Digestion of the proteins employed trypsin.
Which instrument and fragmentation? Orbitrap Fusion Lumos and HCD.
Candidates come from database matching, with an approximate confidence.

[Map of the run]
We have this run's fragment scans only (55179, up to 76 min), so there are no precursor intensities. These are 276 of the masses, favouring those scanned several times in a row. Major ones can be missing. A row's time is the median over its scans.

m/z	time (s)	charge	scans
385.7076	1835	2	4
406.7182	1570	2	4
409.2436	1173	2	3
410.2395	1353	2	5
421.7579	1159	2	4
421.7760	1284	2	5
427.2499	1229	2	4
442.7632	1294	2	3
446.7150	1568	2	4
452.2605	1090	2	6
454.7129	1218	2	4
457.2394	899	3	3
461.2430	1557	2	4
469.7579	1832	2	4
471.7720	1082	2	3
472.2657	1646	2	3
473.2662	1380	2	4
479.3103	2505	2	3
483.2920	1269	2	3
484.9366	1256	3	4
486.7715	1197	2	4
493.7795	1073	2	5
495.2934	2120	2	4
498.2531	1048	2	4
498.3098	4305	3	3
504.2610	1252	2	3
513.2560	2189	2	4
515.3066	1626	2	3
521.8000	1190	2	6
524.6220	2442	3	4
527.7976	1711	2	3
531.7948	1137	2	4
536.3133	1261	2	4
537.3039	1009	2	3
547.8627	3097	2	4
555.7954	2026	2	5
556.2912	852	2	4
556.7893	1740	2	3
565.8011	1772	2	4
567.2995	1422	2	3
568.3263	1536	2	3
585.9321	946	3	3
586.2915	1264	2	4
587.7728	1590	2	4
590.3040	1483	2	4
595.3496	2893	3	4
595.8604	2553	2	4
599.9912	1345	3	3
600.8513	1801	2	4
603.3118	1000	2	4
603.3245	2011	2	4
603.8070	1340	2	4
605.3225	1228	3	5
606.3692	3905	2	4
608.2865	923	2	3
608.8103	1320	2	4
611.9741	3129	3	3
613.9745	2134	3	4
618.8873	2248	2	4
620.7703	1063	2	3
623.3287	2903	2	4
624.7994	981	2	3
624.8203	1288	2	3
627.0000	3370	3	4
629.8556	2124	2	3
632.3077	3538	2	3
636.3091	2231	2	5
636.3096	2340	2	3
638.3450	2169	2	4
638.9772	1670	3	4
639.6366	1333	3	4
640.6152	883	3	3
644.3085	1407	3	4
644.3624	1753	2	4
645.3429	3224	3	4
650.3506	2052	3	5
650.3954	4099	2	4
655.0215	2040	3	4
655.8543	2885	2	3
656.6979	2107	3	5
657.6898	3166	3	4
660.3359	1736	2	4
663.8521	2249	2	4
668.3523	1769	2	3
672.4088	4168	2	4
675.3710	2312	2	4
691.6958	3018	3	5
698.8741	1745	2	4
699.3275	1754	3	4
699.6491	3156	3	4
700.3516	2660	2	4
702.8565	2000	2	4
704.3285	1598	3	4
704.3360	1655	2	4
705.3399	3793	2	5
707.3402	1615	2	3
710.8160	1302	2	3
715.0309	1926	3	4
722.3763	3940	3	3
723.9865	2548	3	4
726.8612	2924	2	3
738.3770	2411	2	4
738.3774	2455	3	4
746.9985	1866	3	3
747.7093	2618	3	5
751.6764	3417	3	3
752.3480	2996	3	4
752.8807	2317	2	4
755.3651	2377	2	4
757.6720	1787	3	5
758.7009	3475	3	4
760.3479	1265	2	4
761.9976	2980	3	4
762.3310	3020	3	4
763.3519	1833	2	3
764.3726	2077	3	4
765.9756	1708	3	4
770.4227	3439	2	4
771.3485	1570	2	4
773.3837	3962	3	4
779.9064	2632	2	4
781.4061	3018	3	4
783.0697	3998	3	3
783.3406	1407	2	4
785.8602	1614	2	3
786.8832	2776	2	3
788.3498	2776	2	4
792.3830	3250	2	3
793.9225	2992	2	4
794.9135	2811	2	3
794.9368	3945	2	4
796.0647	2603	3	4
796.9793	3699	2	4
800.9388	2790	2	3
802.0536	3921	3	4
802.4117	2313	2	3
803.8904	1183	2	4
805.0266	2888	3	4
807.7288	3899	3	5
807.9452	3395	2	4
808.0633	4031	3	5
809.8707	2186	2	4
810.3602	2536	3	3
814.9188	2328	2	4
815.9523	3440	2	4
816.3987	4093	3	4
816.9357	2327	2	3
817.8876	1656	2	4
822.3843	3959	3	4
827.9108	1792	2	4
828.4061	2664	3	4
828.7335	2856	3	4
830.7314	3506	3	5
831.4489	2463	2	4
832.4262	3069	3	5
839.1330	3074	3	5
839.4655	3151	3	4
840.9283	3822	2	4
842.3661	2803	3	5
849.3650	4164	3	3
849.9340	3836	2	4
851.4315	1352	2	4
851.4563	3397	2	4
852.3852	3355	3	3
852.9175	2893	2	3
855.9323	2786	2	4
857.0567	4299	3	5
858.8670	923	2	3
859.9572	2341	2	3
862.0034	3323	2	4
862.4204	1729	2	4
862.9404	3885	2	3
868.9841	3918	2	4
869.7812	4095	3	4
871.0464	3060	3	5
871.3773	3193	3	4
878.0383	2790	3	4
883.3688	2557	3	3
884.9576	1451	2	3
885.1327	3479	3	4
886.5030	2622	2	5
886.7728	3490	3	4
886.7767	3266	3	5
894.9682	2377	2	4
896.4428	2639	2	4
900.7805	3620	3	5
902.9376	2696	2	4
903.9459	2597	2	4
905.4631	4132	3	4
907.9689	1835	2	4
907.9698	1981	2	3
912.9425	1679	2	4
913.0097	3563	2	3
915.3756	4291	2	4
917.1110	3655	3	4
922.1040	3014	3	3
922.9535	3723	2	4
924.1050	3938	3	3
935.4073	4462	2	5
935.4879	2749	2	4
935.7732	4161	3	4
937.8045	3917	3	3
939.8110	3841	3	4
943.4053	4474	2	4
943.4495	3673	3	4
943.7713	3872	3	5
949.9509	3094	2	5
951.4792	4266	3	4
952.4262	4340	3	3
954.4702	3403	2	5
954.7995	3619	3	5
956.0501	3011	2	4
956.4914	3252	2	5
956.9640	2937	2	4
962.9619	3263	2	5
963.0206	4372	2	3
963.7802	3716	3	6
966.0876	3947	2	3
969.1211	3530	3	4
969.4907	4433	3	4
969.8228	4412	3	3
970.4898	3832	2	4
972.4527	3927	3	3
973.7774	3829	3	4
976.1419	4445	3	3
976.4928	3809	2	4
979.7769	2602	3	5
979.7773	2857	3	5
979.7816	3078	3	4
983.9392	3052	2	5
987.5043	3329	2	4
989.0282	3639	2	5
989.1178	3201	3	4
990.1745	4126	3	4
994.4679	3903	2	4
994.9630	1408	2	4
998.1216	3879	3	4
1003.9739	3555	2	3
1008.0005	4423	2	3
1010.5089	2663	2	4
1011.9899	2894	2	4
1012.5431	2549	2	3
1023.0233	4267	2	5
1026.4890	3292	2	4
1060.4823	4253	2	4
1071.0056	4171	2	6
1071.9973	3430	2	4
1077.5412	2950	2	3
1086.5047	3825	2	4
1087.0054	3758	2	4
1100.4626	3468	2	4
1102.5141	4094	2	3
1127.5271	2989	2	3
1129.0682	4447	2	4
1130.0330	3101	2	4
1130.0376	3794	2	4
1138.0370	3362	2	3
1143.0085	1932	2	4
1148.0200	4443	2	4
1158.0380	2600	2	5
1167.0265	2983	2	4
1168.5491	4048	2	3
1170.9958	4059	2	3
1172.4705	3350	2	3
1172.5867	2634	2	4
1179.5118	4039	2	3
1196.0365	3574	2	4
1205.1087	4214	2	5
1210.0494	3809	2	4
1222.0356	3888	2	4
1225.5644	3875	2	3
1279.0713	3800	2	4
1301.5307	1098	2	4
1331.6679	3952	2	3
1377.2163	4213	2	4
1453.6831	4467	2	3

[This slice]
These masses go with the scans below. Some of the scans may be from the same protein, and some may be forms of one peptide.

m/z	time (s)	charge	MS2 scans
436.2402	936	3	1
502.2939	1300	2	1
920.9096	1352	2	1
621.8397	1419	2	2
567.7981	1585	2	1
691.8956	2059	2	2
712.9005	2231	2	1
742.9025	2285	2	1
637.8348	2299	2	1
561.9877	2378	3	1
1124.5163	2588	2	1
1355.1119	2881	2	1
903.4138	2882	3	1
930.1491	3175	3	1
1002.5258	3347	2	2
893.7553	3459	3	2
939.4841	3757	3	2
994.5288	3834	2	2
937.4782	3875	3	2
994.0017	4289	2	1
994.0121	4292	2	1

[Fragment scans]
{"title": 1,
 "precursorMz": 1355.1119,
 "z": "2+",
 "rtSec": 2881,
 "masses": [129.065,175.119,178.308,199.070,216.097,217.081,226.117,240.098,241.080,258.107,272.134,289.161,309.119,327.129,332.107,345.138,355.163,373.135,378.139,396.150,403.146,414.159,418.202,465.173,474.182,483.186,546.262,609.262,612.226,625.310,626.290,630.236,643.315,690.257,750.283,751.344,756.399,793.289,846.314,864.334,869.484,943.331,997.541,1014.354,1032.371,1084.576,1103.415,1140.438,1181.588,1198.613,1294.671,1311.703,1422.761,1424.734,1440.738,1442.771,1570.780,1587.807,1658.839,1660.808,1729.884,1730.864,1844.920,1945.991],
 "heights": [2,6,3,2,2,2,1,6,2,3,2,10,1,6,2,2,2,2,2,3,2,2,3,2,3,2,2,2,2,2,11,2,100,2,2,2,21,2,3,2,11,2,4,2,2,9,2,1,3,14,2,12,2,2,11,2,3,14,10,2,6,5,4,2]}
Interpretation: EQSSSEDTDAAFELNSQLLPQENR with an M+1 precursor (almost certain, 99%)
Peak assignments:
643.315 → y_5
756.399 → y_6
1198.613 → y_10
1587.807 → y_13
1311.703 → y_11
1440.738 → y_12
869.484 → y_7
626.290 → y_5-NH3
1658.839 → y_14
289.161 → y_2
1084.576 → y_9
175.119 → y_1
240.098 → b_2-H2O
1729.884 → y_15
327.129 → b_3-H2O
997.541 → y_8
1844.920 → y_16
418.202 → y_3
1181.588 → y_10-NH3
846.314 → b_8-H2O
1570.780 → y_13-NH3
258.107 → b_2
1032.371 → b_10-H2O
414.159 → b_4-H2O
1103.415 → b_11-H2O
332.107 → int(SED)
272.134 → y_2-NH3
546.262 → y_4
1294.671 → y_11-NH3
630.236 → b_6-H2O
355.163 → int(PQE)
199.070 → int(SE-H2O)
217.081 → int(SE)
864.334 → b_8
241.080 → b_2-NH3
625.310 → y_5-H2O
403.146 → int(DTDA)
216.097 → int(QS)
345.138 → b_3
226.117 → int(PQ)

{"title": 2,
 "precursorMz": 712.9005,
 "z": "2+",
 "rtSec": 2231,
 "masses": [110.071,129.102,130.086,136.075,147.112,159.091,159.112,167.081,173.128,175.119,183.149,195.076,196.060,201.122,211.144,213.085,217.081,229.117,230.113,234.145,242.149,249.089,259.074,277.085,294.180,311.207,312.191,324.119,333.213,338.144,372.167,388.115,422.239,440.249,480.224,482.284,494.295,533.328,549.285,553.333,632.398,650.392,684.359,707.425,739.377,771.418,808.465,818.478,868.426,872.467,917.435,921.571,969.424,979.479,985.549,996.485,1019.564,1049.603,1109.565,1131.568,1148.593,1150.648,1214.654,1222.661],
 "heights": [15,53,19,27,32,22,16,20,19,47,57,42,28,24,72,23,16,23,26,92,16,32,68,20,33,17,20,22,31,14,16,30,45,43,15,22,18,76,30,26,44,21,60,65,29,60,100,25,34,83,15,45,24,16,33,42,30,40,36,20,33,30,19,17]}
Interpretation: (+26.02)-LATQLTGPVM(+15.99)PVR (highly likely, 85%)
Peak assignments:
808.465 → y_8-CH4SO
872.467 → y_8
211.144 → b_2
707.425 → y_7-CH4SO
771.418 → y_7
183.149 → a_2
175.119 → y_1
422.239 → b_4-H2O
440.249 → b_4
1049.603 → y_10-CH4SO
985.549 → y_9
294.180 → b_3-H2O
553.333 → b_5
312.191 → b_3
1214.654 → y_11

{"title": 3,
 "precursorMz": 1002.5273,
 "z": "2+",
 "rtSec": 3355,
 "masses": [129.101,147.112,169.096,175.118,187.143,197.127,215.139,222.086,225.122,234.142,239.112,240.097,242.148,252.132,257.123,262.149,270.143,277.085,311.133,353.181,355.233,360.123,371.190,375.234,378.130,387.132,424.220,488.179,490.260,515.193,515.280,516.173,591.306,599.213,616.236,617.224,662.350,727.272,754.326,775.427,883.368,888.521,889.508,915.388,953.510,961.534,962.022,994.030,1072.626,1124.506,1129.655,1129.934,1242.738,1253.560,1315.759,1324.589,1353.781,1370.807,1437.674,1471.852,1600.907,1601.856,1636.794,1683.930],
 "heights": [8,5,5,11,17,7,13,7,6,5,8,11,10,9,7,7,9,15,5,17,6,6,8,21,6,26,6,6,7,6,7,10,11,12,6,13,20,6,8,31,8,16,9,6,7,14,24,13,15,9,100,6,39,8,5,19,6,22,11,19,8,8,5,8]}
Interpretation: QQM(+15.99)ETQIGALILATDISR (almost certain, 99%)
Peak assignments:
1129.655 → y_11
1242.738 → y_12
775.427 → y_7
387.132 → b_3-NH3
1370.807 → y_13
375.234 → y_3
662.350 → y_6
1471.852 → y_14
888.521 → y_8
277.085 → int(M(+15.99)E)
1072.626 → y_10
617.224 → b_5-NH3
994.030 → precursor-NH3 2+
240.097 → b_2-NH3
591.306 → y_5
175.118 → y_1
242.148 → int(QI)
516.173 → b_4-NH3
1683.930 → y_16-CH4SO
239.112 → b_2-H2O
1600.907 → y_15
490.260 → y_4
262.149 → y_2
257.123 → b_2
515.193 → b_4-H2O
915.388 → b_8-NH3
1353.781 → y_13-NH3
360.123 → int(M(+15.99)ET-H2O)
355.233 → int(IGAL)
616.236 → b_5-H2O
378.130 → int(M(+15.99)ET)

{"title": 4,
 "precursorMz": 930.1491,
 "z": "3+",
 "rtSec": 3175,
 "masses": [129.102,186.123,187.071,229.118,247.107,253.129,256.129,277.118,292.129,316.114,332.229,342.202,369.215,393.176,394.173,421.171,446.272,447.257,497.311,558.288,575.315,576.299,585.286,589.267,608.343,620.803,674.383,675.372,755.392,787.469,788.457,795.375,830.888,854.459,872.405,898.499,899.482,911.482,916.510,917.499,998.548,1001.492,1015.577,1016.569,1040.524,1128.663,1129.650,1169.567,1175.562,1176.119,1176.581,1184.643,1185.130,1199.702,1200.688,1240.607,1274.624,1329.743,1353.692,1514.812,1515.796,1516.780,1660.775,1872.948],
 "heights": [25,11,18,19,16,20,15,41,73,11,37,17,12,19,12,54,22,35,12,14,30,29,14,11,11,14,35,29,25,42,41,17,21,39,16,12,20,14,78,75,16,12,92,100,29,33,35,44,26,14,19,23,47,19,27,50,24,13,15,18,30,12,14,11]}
Interpretation: SGFEPASLKEEVGEEAIVELVENGKK (almost certain, 99%)
Peak assignments:
1015.577 → y_9
916.510 → y_8
292.129 → b_3
421.171 → b_4
787.469 → y_7
277.118 → int(FE)
332.229 → y_3
674.383 → y_6
1128.663 → y_10
575.315 → y_5
1175.562 → b_11
129.102 → y_1-H2O
1274.624 → b_12
1184.643 → y_22 2+
446.272 → y_4
830.888 → b_16 2+
899.482 → y_8-NH3
393.176 → a_4
1199.702 → y_11
229.118 → int(EV)
1514.812 → y_14
187.071 → int(GE)
795.375 → b_15 2+
342.202 → int(IVE)
998.548 → y_9-NH3
256.129 → int(PAS)
1176.119 → y_22-NH3 2+
558.288 → y_5-NH3
1660.775 → b_16
898.499 → y_8-H2O
369.215 → int(PASL)
497.311 → int(PASLK)
1001.492 → b_19 2+
316.114 → int(GEE)
589.267 → b_6
1872.948 → b_18
186.123 → int(GK)

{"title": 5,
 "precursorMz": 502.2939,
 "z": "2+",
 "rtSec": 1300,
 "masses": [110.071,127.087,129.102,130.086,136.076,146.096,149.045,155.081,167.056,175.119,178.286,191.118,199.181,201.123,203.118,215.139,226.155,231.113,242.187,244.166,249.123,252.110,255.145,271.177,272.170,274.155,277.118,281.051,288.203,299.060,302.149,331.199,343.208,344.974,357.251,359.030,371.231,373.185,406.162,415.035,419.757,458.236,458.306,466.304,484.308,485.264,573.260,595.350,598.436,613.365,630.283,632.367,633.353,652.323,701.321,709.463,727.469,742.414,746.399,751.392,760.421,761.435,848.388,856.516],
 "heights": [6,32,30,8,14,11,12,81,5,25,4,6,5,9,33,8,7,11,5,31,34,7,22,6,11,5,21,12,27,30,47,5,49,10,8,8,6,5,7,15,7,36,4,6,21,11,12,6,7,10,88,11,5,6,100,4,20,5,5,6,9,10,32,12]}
Interpretation: FEELKIPK (almost certain, 99%)
Peak assignments:
249.123 → a_2
244.166 → y_2
129.102 → y_1-H2O
277.118 → b_2
727.469 → y_6
856.516 → y_7
760.421 → b_6
130.086 → y_1-NH3
357.251 → y_3
419.757 → y_7-H2O 2+
598.436 → y_5
226.155 → y_2-H2O
406.162 → b_3
742.414 → b_6-H2O
709.463 → y_6-H2O

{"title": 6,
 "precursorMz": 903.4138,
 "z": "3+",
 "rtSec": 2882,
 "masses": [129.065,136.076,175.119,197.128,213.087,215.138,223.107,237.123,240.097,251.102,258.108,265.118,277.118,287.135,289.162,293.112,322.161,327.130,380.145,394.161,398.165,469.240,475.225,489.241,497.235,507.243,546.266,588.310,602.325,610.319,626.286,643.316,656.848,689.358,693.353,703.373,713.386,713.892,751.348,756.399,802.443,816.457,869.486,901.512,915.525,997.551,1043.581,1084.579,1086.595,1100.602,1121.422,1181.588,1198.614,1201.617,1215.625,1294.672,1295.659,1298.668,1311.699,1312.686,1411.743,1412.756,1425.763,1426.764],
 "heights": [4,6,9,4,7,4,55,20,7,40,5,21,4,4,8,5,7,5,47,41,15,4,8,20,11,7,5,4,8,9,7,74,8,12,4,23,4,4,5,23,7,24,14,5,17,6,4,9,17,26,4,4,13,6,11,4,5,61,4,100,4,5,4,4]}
Interpretation: EQSSSEDTDAAFELNSQLLPQENR (almost certain, 99%)
Peak assignments:
643.316 → y_5
756.399 → y_6
869.486 → y_7
1198.614 → y_10
1084.579 → y_9
175.119 → y_1
289.162 → y_2
322.161 → y_5 2+
240.097 → b_2-H2O
626.286 → y_5-NH3
997.551 → y_8
258.108 → b_2
546.266 → y_4
327.130 → b_3-H2O
1121.422 → b_11
1311.699 → y_11
1294.672 → y_11-NH3
1181.588 → y_10-NH3

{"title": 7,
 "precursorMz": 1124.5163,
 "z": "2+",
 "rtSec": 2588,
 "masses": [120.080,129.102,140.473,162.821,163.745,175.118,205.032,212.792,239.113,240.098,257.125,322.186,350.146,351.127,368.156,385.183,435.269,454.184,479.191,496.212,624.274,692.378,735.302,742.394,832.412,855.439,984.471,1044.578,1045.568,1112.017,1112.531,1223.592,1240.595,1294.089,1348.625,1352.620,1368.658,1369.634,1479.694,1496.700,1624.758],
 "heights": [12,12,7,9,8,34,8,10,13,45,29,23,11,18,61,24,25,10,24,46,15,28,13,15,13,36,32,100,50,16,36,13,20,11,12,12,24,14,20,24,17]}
Interpretation: (-17.03)-QQQQQQQQQQEYQELFR (almost certain, 99%)
Peak assignments:
368.156 → b_3
496.212 → b_4
240.098 → b_2
855.439 → y_6
1112.531 → y_8
175.118 → y_1
984.471 → y_7
257.125 → int(QQ)
692.378 → y_5
435.269 → y_3
385.183 → int(QQQ)
1368.658 → y_10
479.191 → b_4-NH3
1496.700 → y_11
322.186 → y_2
1240.595 → y_9
1479.694 → y_11-NH3
351.127 → b_3-NH3
1624.758 → y_12
624.274 → b_5
735.302 → b_6-NH3
1223.592 → y_9-NH3
120.080 → F immonium
350.146 → b_3-H2O

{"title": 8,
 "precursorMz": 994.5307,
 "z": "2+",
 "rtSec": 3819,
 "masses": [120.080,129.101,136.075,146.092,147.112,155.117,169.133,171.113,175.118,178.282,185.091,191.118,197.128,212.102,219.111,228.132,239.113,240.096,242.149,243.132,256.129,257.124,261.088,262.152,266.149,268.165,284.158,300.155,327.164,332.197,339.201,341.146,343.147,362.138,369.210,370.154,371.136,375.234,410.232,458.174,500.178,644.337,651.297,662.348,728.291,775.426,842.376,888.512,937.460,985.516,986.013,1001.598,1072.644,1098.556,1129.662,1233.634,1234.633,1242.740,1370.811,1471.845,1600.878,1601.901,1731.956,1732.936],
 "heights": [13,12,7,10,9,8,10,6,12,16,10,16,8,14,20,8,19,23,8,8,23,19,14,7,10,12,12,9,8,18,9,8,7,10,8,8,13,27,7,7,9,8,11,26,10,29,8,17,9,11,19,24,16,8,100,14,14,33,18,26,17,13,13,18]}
Against scan 3, the neutral mass is about 15.99 Da lighter. Shared peaks include scan 3's y_7, y_8, y_10, y_11, y_12, y_13, y_14 and y_15.
Interpretation: QQMETQIGALILATDISR (almost certain, 99%)
Peak assignments:
1129.662 → y_11
1242.740 → y_12
775.426 → y_7
375.234 → y_3
662.348 → y_6
1471.845 → y_14
1001.598 → y_9
240.096 → b_2-NH3
239.113 → b_2-H2O
986.013 → precursor-NH3 2+
257.124 → b_2
1370.811 → y_13
888.512 → y_8
1600.878 → y_15
1072.644 → y_10
261.088 → int(ME)
371.136 → b_3-NH3
1731.956 → y_16
175.118 → y_1
985.516 → precursor-H2O 2+
728.291 → b_6-H2O
362.138 → int(MET)
500.178 → b_4-NH3
842.376 → b_7-NH3
242.149 → int(QI)
370.154 → b_3-H2O
644.337 → y_6-H2O
262.152 → y_2
171.113 → int(IG)

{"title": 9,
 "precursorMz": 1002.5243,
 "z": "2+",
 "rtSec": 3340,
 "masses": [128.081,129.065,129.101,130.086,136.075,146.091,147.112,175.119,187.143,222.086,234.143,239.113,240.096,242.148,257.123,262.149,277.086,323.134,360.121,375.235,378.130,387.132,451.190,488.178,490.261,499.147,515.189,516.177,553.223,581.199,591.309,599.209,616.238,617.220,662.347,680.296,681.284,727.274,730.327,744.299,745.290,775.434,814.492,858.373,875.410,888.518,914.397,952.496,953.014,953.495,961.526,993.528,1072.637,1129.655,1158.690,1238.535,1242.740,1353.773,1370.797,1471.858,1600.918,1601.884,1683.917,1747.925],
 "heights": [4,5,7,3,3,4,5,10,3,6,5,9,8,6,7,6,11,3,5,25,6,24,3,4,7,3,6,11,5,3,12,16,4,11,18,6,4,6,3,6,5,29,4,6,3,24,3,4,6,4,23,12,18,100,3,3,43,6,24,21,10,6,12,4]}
The same precursor as scan 3 and at about the same time. The peaks in common include that scan's y_6, y_7, y_8, y_10, y_11, y_12, y_13 and y_14.
Interpretation: QQM(+15.99)ETQIGALILATDISR (almost certain, 99%)
Peak assignments:
1129.655 → y_11
1242.740 → y_12
775.434 → y_7
375.235 → y_3
387.132 → b_3-NH3
1370.797 → y_13
888.518 → y_8
1471.858 → y_14
662.347 → y_6
1072.637 → y_10
993.528 → precursor-H2O 2+
1683.917 → y_16-CH4SO
591.309 → y_5
617.220 → b_5-NH3
516.177 → b_4-NH3
277.086 → int(M(+15.99)E)
175.119 → y_1
239.113 → b_2-H2O
240.096 → b_2-NH3
490.261 → y_4
257.123 → b_2
1353.773 → y_13-NH3
858.373 → b_7-NH3
242.148 → int(QI)
262.149 → y_2
744.299 → b_6-H2O
515.189 → b_4-H2O
378.130 → int(M(+15.99)ET)
745.290 → b_6-NH3
360.121 → int(M(+15.99)ET-H2O)
129.065 → int(GA)
1747.925 → y_16
616.238 → b_5-H2O
914.397 → b_8-H2O

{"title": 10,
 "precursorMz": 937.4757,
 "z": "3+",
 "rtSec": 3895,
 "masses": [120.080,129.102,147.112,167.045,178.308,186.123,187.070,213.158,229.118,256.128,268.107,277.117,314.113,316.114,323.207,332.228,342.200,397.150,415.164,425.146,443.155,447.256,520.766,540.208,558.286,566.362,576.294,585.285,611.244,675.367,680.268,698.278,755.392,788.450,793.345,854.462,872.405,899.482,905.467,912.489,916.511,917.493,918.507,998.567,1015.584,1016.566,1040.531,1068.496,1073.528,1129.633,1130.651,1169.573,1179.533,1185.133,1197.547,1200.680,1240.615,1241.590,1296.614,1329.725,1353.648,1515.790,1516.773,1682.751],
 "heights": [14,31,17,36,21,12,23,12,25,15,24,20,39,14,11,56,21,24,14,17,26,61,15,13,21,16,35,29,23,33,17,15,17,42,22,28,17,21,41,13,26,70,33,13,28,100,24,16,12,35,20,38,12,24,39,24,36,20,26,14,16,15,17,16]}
Interpretation: no peptide assigned

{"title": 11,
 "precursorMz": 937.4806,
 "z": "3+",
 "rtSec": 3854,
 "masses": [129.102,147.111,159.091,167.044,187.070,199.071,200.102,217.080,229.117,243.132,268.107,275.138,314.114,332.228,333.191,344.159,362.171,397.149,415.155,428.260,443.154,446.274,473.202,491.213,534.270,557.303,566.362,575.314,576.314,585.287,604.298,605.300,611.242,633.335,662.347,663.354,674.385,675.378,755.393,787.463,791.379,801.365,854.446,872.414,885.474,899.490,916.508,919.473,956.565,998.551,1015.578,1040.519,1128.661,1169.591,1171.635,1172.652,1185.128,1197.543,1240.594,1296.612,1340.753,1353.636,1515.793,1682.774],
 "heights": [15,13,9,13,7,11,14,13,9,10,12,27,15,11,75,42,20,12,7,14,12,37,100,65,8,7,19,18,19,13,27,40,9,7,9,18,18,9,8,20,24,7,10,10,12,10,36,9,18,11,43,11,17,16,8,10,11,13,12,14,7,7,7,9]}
Interpretation: unknown

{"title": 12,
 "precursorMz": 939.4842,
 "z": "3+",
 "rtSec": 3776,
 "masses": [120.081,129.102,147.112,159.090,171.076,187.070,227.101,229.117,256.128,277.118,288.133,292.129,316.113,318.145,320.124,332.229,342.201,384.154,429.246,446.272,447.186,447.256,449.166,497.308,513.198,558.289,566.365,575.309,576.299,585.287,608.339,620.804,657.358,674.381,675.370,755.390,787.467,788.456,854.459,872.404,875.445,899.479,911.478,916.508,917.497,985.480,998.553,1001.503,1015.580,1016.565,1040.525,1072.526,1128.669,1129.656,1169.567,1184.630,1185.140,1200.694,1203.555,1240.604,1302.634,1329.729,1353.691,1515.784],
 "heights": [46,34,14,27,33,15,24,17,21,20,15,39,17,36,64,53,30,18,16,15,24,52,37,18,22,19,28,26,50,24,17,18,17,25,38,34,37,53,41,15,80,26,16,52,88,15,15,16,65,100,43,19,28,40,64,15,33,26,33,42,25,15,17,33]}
Relative to scan 4, this peptide measures about 28.01 Da heavier. Shared peaks include that scan's y_4, y_5, y_6, y_7, y_8, y_9, y_10 and y_22 2+. Moved by the same mass: scan 4's b_4 to 449.166, b_11 to 1203.555, b_12 to 1302.634.
Interpretation: (+27.99)-SGFEPASLKEEVGEEAIVELVENGKK (about even, 60%); else S(+27.99)GFEPASLKEEVGEEAIVELVENGKK (less likely, 25%)
Peak assignments for the first candidate:
1015.580 → y_9
320.124 → b_3
332.229 → y_3
916.508 → y_8
120.081 → F immonium
292.129 → a_3
787.467 → y_7
449.166 → b_4
129.102 → y_1-H2O
1203.555 → b_11
1185.140 → y_22 2+ isotope
342.201 → int(IVE)
1128.669 → y_10
899.479 → y_8-NH3
575.309 → y_5
674.381 → y_6
1302.634 → b_12
256.128 → int(PAS)
558.289 → y_5-NH3
497.308 → int(PASLK)
316.113 → int(GEE)
657.358 → y_6-NH3
429.246 → y_4-NH3
998.553 → y_9-NH3
446.272 → y_4
1184.630 → y_22 2+
147.112 → y_1

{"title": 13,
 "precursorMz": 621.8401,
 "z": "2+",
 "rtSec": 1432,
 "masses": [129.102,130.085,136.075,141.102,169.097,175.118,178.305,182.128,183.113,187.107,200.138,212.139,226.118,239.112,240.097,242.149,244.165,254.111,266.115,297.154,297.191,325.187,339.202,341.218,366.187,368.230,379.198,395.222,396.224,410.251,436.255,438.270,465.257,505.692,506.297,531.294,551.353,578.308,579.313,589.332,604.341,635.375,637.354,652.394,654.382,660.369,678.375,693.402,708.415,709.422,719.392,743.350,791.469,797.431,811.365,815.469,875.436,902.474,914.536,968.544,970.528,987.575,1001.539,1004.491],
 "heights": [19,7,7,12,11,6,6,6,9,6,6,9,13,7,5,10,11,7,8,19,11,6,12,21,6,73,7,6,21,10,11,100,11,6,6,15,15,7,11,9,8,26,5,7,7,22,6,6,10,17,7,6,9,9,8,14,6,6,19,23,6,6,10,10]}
Interpretation: QPKVKAEPPPK + an aluminium ion in place of three protons (+23.958 Da) (site open) (less likely, 35%)
Peak assignments:
438.270 → y_4
341.218 → y_3
129.102 → y_1-H2O
226.118 → b_2
244.165 → y_2
436.255 → b_4-NH3
130.085 → y_1-NH3
902.474 → b_8

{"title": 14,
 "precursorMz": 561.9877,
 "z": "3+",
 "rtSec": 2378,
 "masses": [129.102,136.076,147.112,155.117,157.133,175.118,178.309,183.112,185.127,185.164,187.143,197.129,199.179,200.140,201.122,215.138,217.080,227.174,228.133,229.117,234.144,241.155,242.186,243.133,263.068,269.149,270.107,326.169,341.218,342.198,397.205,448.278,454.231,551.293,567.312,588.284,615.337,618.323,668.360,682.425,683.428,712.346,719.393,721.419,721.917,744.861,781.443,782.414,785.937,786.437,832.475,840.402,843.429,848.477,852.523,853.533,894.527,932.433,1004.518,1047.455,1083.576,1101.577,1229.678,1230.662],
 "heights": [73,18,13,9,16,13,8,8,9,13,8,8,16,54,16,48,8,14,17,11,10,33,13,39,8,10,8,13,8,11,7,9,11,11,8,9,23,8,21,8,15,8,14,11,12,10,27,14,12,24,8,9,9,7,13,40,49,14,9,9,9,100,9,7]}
Interpretation: IEVIKPGDLGVDLTSK (almost certain, 99%)
Peak assignments:
1101.577 → y_11
129.102 → y_1-H2O
215.138 → a_2
243.133 → b_2
615.337 → y_12 2+
719.393 → y_7
147.112 → y_1
721.917 → y_14 2+ isotope
785.937 → y_15 2+
342.198 → b_3
551.293 → y_11 2+
721.419 → y_14 2+
234.144 → y_2
448.278 → y_4
1004.518 → y_10
1083.576 → y_11-H2O
1229.678 → y_12
832.475 → y_8
270.107 → int(PGD)

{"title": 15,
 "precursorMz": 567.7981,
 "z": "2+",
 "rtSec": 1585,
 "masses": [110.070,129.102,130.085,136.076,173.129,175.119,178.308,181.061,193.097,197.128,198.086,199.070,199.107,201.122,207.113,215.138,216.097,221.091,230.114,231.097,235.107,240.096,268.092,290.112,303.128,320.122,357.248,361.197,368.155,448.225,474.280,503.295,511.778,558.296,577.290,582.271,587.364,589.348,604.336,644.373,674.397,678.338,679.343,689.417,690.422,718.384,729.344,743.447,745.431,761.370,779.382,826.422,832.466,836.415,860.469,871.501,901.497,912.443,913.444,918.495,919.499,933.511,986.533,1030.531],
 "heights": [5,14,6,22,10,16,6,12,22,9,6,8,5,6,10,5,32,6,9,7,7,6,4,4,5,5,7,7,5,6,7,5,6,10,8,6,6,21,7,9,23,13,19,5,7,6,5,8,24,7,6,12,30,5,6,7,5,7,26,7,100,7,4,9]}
Interpretation: SQSSASLIWR (almost certain, 99%)
Peak assignments:
919.499 → y_8
216.097 → b_2
832.466 → y_7
745.431 → y_6
674.397 → y_5
175.119 → y_1
1030.531 → y_9-NH3
199.070 → b_2-NH3
361.197 → y_2
474.280 → y_3
587.364 → y_4
198.086 → b_2-H2O
303.128 → b_3

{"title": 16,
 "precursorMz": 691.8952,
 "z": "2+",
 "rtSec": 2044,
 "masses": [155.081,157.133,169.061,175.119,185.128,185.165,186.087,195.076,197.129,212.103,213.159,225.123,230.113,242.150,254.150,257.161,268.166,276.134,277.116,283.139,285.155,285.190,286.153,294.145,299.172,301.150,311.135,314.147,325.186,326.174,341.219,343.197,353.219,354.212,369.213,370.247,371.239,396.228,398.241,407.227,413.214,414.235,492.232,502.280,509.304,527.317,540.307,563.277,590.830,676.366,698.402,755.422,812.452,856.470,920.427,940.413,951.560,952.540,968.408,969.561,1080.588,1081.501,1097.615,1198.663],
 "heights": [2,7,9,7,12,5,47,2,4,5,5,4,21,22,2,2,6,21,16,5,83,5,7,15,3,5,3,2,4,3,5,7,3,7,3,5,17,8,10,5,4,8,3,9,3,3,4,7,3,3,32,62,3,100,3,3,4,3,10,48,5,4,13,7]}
Interpretation: LATQLTGPVMPVR (almost certain, 99%)
Peak assignments:
856.470 → y_8
755.422 → y_7
969.561 → y_9
698.402 → y_6
242.150 → int(QL)
230.113 → int(TQ)
371.239 → y_3
1097.615 → y_10
185.128 → b_2
502.280 → y_4
414.235 → b_4
396.228 → b_4-H2O
175.119 → y_1
157.133 → a_2
1198.663 → y_11
343.197 → int(TQL)
354.212 → y_3-NH3
268.166 → b_3-H2O
283.139 → int(ATQ-H2O)
301.150 → int(ATQ)
1080.588 → y_10-NH3
212.103 → int(TQ-H2O)
325.186 → int(TQL-H2O)
197.129 → int(PV)
540.307 → y_10-H2O 2+
527.317 → b_5
509.304 → b_5-H2O
369.213 → int(LTGP)
590.830 → y_11-H2O 2+
254.150 → int(GPV)
155.081 → int(GP)
257.161 → y_2-NH3

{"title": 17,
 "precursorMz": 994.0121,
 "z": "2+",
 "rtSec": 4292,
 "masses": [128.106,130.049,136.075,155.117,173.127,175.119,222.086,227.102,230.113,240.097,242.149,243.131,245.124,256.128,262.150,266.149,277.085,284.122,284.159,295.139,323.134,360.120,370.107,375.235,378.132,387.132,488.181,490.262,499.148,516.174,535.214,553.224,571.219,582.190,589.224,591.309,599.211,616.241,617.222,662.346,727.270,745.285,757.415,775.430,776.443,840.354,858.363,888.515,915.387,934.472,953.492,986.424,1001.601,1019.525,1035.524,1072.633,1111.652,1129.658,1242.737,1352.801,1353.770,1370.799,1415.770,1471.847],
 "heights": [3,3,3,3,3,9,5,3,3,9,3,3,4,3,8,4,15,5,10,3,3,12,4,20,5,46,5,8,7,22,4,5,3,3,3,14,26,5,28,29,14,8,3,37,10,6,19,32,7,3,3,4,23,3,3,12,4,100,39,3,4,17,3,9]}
Against scan 9, this peptide measures about 17.02 Da lighter. Shared peaks include that scan's y_6, y_7, y_8, y_10, y_11, y_12, y_13 and y_14. Moved by the same mass: that scan's b_2 to 240.097.
Interpretation: (-17.03)-QQM(+15.99)ETQIGALILATDISR (almost certain, 99%)
Peak assignments:
1129.658 → y_11
387.132 → b_3
1242.737 → y_12
775.430 → y_7
888.515 → y_8
662.346 → y_6
617.222 → b_5
599.211 → b_5-H2O
1001.601 → y_9
516.174 → b_4
375.235 → y_3
858.363 → b_7
1370.799 → y_13
277.085 → int(M(+15.99)E)
727.270 → b_6-H2O
591.309 → y_5
1072.633 → y_10
360.120 → int(M(+15.99)ET-H2O)
175.119 → y_1
240.097 → b_2
1471.847 → y_14
262.150 → y_2
490.262 → y_4
745.285 → b_6
915.387 → b_8
499.148 → b_4-NH3
840.354 → b_7-H2O
488.181 → a_4
222.086 → b_2-H2O
378.132 → int(M(+15.99)ET)
553.224 → b_5-CH4SO
986.424 → b_9
1353.770 → y_13-NH3
1111.652 → y_11-H2O
245.124 → y_2-NH3
370.107 → b_3-NH3
589.224 → a_5
757.415 → y_7-H2O
323.134 → b_3-CH4SO
1352.801 → y_13-H2O
242.149 → int(QI)
230.113 → int(TQ)

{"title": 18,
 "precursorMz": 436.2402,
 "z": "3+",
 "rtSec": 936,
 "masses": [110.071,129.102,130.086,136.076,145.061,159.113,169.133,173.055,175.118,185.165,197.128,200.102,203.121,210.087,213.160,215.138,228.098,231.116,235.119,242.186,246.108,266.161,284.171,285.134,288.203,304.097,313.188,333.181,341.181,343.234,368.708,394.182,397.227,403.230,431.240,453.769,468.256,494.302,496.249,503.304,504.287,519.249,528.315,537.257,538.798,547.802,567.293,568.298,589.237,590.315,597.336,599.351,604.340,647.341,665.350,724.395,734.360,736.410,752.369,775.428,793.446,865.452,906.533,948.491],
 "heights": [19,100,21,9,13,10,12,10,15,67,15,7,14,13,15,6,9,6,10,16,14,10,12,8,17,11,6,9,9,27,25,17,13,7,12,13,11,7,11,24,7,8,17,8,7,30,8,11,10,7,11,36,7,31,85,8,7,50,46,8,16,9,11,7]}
Interpretation: KLADSNFKDLR (less likely, 30%); else TLEFVGKLDER (less likely, 30%)
Peak assignments for the first candidate:
288.203 → y_2
242.186 → b_2
175.118 → y_1
403.230 → y_3

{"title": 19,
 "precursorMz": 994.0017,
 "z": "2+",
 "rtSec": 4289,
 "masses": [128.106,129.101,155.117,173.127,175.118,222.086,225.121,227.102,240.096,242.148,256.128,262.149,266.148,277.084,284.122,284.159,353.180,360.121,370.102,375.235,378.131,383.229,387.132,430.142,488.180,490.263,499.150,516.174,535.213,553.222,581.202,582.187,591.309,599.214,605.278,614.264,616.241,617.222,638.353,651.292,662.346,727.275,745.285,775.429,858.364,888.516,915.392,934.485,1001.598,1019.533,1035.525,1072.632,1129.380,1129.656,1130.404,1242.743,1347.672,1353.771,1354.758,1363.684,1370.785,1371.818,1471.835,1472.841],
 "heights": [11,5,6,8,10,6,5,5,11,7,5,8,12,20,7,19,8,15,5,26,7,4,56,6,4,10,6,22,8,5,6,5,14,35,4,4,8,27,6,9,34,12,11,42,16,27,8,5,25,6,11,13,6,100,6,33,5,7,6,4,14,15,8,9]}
The same precursor as scan 17 and at about the same time. Recurring here: that scan's y_7, y_8, y_9, y_10, y_11, y_12, y_13 and y_14.
Interpretation: (-17.03)-QQM(+15.99)ETQIGALILATDISR (highly likely, 90%)
Peak assignments:
1129.656 → y_11
387.132 → b_3
775.429 → y_7
599.214 → b_5-H2O
662.346 → y_6
1242.743 → y_12
617.222 → b_5
888.516 → y_8
375.235 → y_3
1001.598 → y_9
516.174 → b_4
277.084 → int(M(+15.99)E)
858.364 → b_7
360.121 → int(M(+15.99)ET-H2O)
591.309 → y_5
1370.785 → y_13
1072.632 → y_10
727.275 → b_6-H2O
240.096 → b_2
745.285 → b_6
490.263 → y_4
175.118 → y_1
1472.841 → y_14 isotope
915.392 → b_8
1471.835 → y_14
262.149 → y_2
378.131 → int(M(+15.99)ET)
242.148 → int(QI)
1353.771 → y_13-NH3
499.150 → b_4-NH3
222.086 → b_2-H2O
370.102 → b_3-NH3
553.222 → b_5-CH4SO
488.180 → a_4

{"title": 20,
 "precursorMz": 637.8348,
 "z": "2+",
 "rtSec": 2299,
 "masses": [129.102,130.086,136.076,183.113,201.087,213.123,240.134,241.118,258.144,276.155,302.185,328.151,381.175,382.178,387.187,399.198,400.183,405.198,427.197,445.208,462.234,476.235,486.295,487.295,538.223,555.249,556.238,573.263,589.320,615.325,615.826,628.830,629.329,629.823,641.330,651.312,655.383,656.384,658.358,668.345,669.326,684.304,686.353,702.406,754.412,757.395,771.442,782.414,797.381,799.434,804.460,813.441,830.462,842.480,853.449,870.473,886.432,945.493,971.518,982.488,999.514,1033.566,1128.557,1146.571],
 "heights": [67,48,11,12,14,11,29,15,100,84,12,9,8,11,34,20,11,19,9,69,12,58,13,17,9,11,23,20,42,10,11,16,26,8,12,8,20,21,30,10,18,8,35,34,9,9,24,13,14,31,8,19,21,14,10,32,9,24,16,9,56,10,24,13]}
Interpretation: (+26.02)-TM(+15.99)AVLQIEAEK (less likely, 25%); else (+26.02)-TM(+15.99)AVLQIAEEK (less likely, 20%); else (+26.02)-TM(+15.99)AVQLIEAEK (less likely, 5%)
Peak assignments for the first candidate:
258.144 → y_2-H2O
276.155 → y_2
445.208 → b_4
129.102 → y_1-H2O
476.235 → y_4
999.514 → b_9
130.086 → y_1-NH3
589.320 → y_5
686.353 → b_6
799.434 → b_7
658.358 → a_6
629.329 → precursor-NH3 2+
1128.557 → b_10
771.442 → a_7
830.462 → y_7
813.441 → y_7-NH3
669.326 → b_6-NH3
628.830 → precursor-H2O 2+
971.518 → a_9
201.087 → int(EA)
782.414 → b_7-NH3
668.345 → b_6-H2O
982.488 → b_9-NH3
427.197 → b_4-H2O

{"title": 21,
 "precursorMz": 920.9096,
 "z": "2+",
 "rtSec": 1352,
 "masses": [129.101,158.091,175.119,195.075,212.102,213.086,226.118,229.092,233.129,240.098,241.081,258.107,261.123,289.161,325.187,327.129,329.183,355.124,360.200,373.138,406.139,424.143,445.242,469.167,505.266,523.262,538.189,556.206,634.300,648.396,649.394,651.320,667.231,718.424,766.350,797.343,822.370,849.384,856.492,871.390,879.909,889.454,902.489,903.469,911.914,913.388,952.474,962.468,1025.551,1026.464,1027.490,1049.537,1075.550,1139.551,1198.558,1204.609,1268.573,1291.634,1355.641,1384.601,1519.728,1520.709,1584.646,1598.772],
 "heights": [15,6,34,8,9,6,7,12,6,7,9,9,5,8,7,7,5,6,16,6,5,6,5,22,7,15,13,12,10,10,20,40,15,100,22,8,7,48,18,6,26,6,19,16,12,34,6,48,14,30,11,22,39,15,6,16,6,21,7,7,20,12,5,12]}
Interpretation: QEGGNSELIM(+15.99)DQYANR (almost certain, 99%)
Peak assignments:
849.384 → y_7-CH4SO
962.468 → y_8-CH4SO
651.320 → y_5
1075.550 → y_9-CH4SO
913.388 → y_7
175.119 → y_1
1026.464 → y_8
766.350 → y_6
469.167 → b_5-NH3
1291.634 → y_11-CH4SO
360.200 → y_3
523.262 → y_4
1139.551 → y_9
556.206 → b_6-NH3
229.092 → int(GGN)
911.914 → precursor-H2O 2+
634.300 → y_5-NH3
258.107 → b_2
241.081 → b_2-NH3
797.343 → b_8-H2O
289.161 → y_2
1355.641 → y_11
240.098 → b_2-H2O
355.124 → b_4-NH3
158.091 → y_1-NH3

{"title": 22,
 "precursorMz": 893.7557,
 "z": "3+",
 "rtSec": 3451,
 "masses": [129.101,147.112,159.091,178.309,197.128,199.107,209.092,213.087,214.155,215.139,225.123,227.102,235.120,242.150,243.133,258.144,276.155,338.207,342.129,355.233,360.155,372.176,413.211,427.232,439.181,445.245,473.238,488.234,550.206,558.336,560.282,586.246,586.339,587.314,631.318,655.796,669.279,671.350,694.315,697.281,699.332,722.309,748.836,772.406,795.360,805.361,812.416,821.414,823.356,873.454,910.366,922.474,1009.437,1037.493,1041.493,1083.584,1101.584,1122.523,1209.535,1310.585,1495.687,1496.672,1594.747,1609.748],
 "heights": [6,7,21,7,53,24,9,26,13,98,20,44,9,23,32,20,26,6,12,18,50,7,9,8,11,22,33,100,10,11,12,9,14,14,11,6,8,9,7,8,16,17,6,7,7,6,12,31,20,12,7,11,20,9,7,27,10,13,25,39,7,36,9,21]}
Interpretation: EIEPEPDFILWTGDDTPHVPDEK (almost certain, 99%)
Peak assignments:
488.234 → y_4
215.139 → a_2
197.128 → int(VP)
360.155 → int(PDF)
227.102 → int(EP)
1310.585 → y_12
1496.672 → y_13
473.238 → int(PDFI)
243.133 → b_2
821.414 → y_7
276.155 → y_2
213.087 → int(PD)
1209.535 → y_11
199.107 → int(TP)
1609.748 → y_14
159.091 → W immonium
258.144 → y_2-H2O
225.123 → b_2-H2O
699.332 → int(PEPDFI)
342.129 → int(EPD)
439.181 → int(PEPD)
209.092 → int(EP-H2O)
586.246 → int(PEPDF)
1037.493 → y_9
235.120 → int(PH)
772.406 → int(PDFILW)
372.176 → b_3
147.112 → y_1
1041.493 → y_18 2+
129.101 → y_1-H2O
655.796 → y_12 2+
748.836 → y_13 2+

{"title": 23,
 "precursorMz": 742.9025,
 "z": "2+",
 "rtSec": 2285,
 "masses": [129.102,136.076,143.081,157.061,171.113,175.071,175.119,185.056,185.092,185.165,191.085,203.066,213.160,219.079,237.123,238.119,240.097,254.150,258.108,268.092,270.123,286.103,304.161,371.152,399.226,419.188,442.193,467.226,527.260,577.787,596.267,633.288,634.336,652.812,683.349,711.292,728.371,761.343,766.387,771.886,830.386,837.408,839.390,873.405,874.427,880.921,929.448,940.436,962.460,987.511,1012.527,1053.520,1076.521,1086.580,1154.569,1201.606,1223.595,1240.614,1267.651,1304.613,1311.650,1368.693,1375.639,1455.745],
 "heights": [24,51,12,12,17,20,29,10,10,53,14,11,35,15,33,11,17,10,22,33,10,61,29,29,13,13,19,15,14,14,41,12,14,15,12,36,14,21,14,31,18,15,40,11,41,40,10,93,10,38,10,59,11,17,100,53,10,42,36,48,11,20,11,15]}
Interpretation: (+42.01)-LKDVLLQVDDER (more likely than not, 80%); else LK(+42.01)DVLLQVDDER (less likely, 5%)
Peak assignments for the first candidate:
1201.606 → y_10
874.427 → y_7
987.511 → y_8
304.161 → y_2
175.119 → y_1
761.343 → y_6
1086.580 → y_9
419.188 → y_3
399.226 → b_3
633.288 → y_5

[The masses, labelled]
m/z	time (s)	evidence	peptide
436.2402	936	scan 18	KLADSNFKDLR (only a guess)
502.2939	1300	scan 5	FEELKIPK
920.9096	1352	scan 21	QEGGNSELIM(+15.99)DQYANR
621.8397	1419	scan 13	QPKVKAEPPPK + an aluminium ion in place of three protons (+23.958 Da) (site open) (only a guess)
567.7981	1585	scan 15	SQSSASLIWR
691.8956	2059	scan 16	LATQLTGPVMPVR
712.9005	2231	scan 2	(+26.02)-LATQLTGPVM(+15.99)PVR
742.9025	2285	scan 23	(+42.01)-LKDVLLQVDDER (site uncertain)
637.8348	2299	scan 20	(+26.02)-TM(+15.99)AVLQIEAEK (only a guess)
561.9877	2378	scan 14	IEVIKPGDLGVDLTSK
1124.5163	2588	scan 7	(-17.03)-QQQQQQQQQQEYQELFR
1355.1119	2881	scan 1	EQSSSEDTDAAFELNSQLLPQENR with an M+1 precursor
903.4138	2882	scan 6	EQSSSEDTDAAFELNSQLLPQENR
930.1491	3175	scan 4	SGFEPASLKEEVGEEAIVELVENGKK
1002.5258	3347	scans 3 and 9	QQM(+15.99)ETQIGALILATDISR
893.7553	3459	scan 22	EIEPEPDFILWTGDDTPHVPDEK
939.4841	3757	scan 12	(+27.99)-SGFEPASLKEEVGEEAIVELVENGKK (site uncertain)
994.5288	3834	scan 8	QQMETQIGALILATDISR
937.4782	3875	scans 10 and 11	unknown
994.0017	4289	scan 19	(-17.03)-QQM(+15.99)ETQIGALILATDISR
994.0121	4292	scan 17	(-17.03)-QQM(+15.99)ETQIGALILATDISR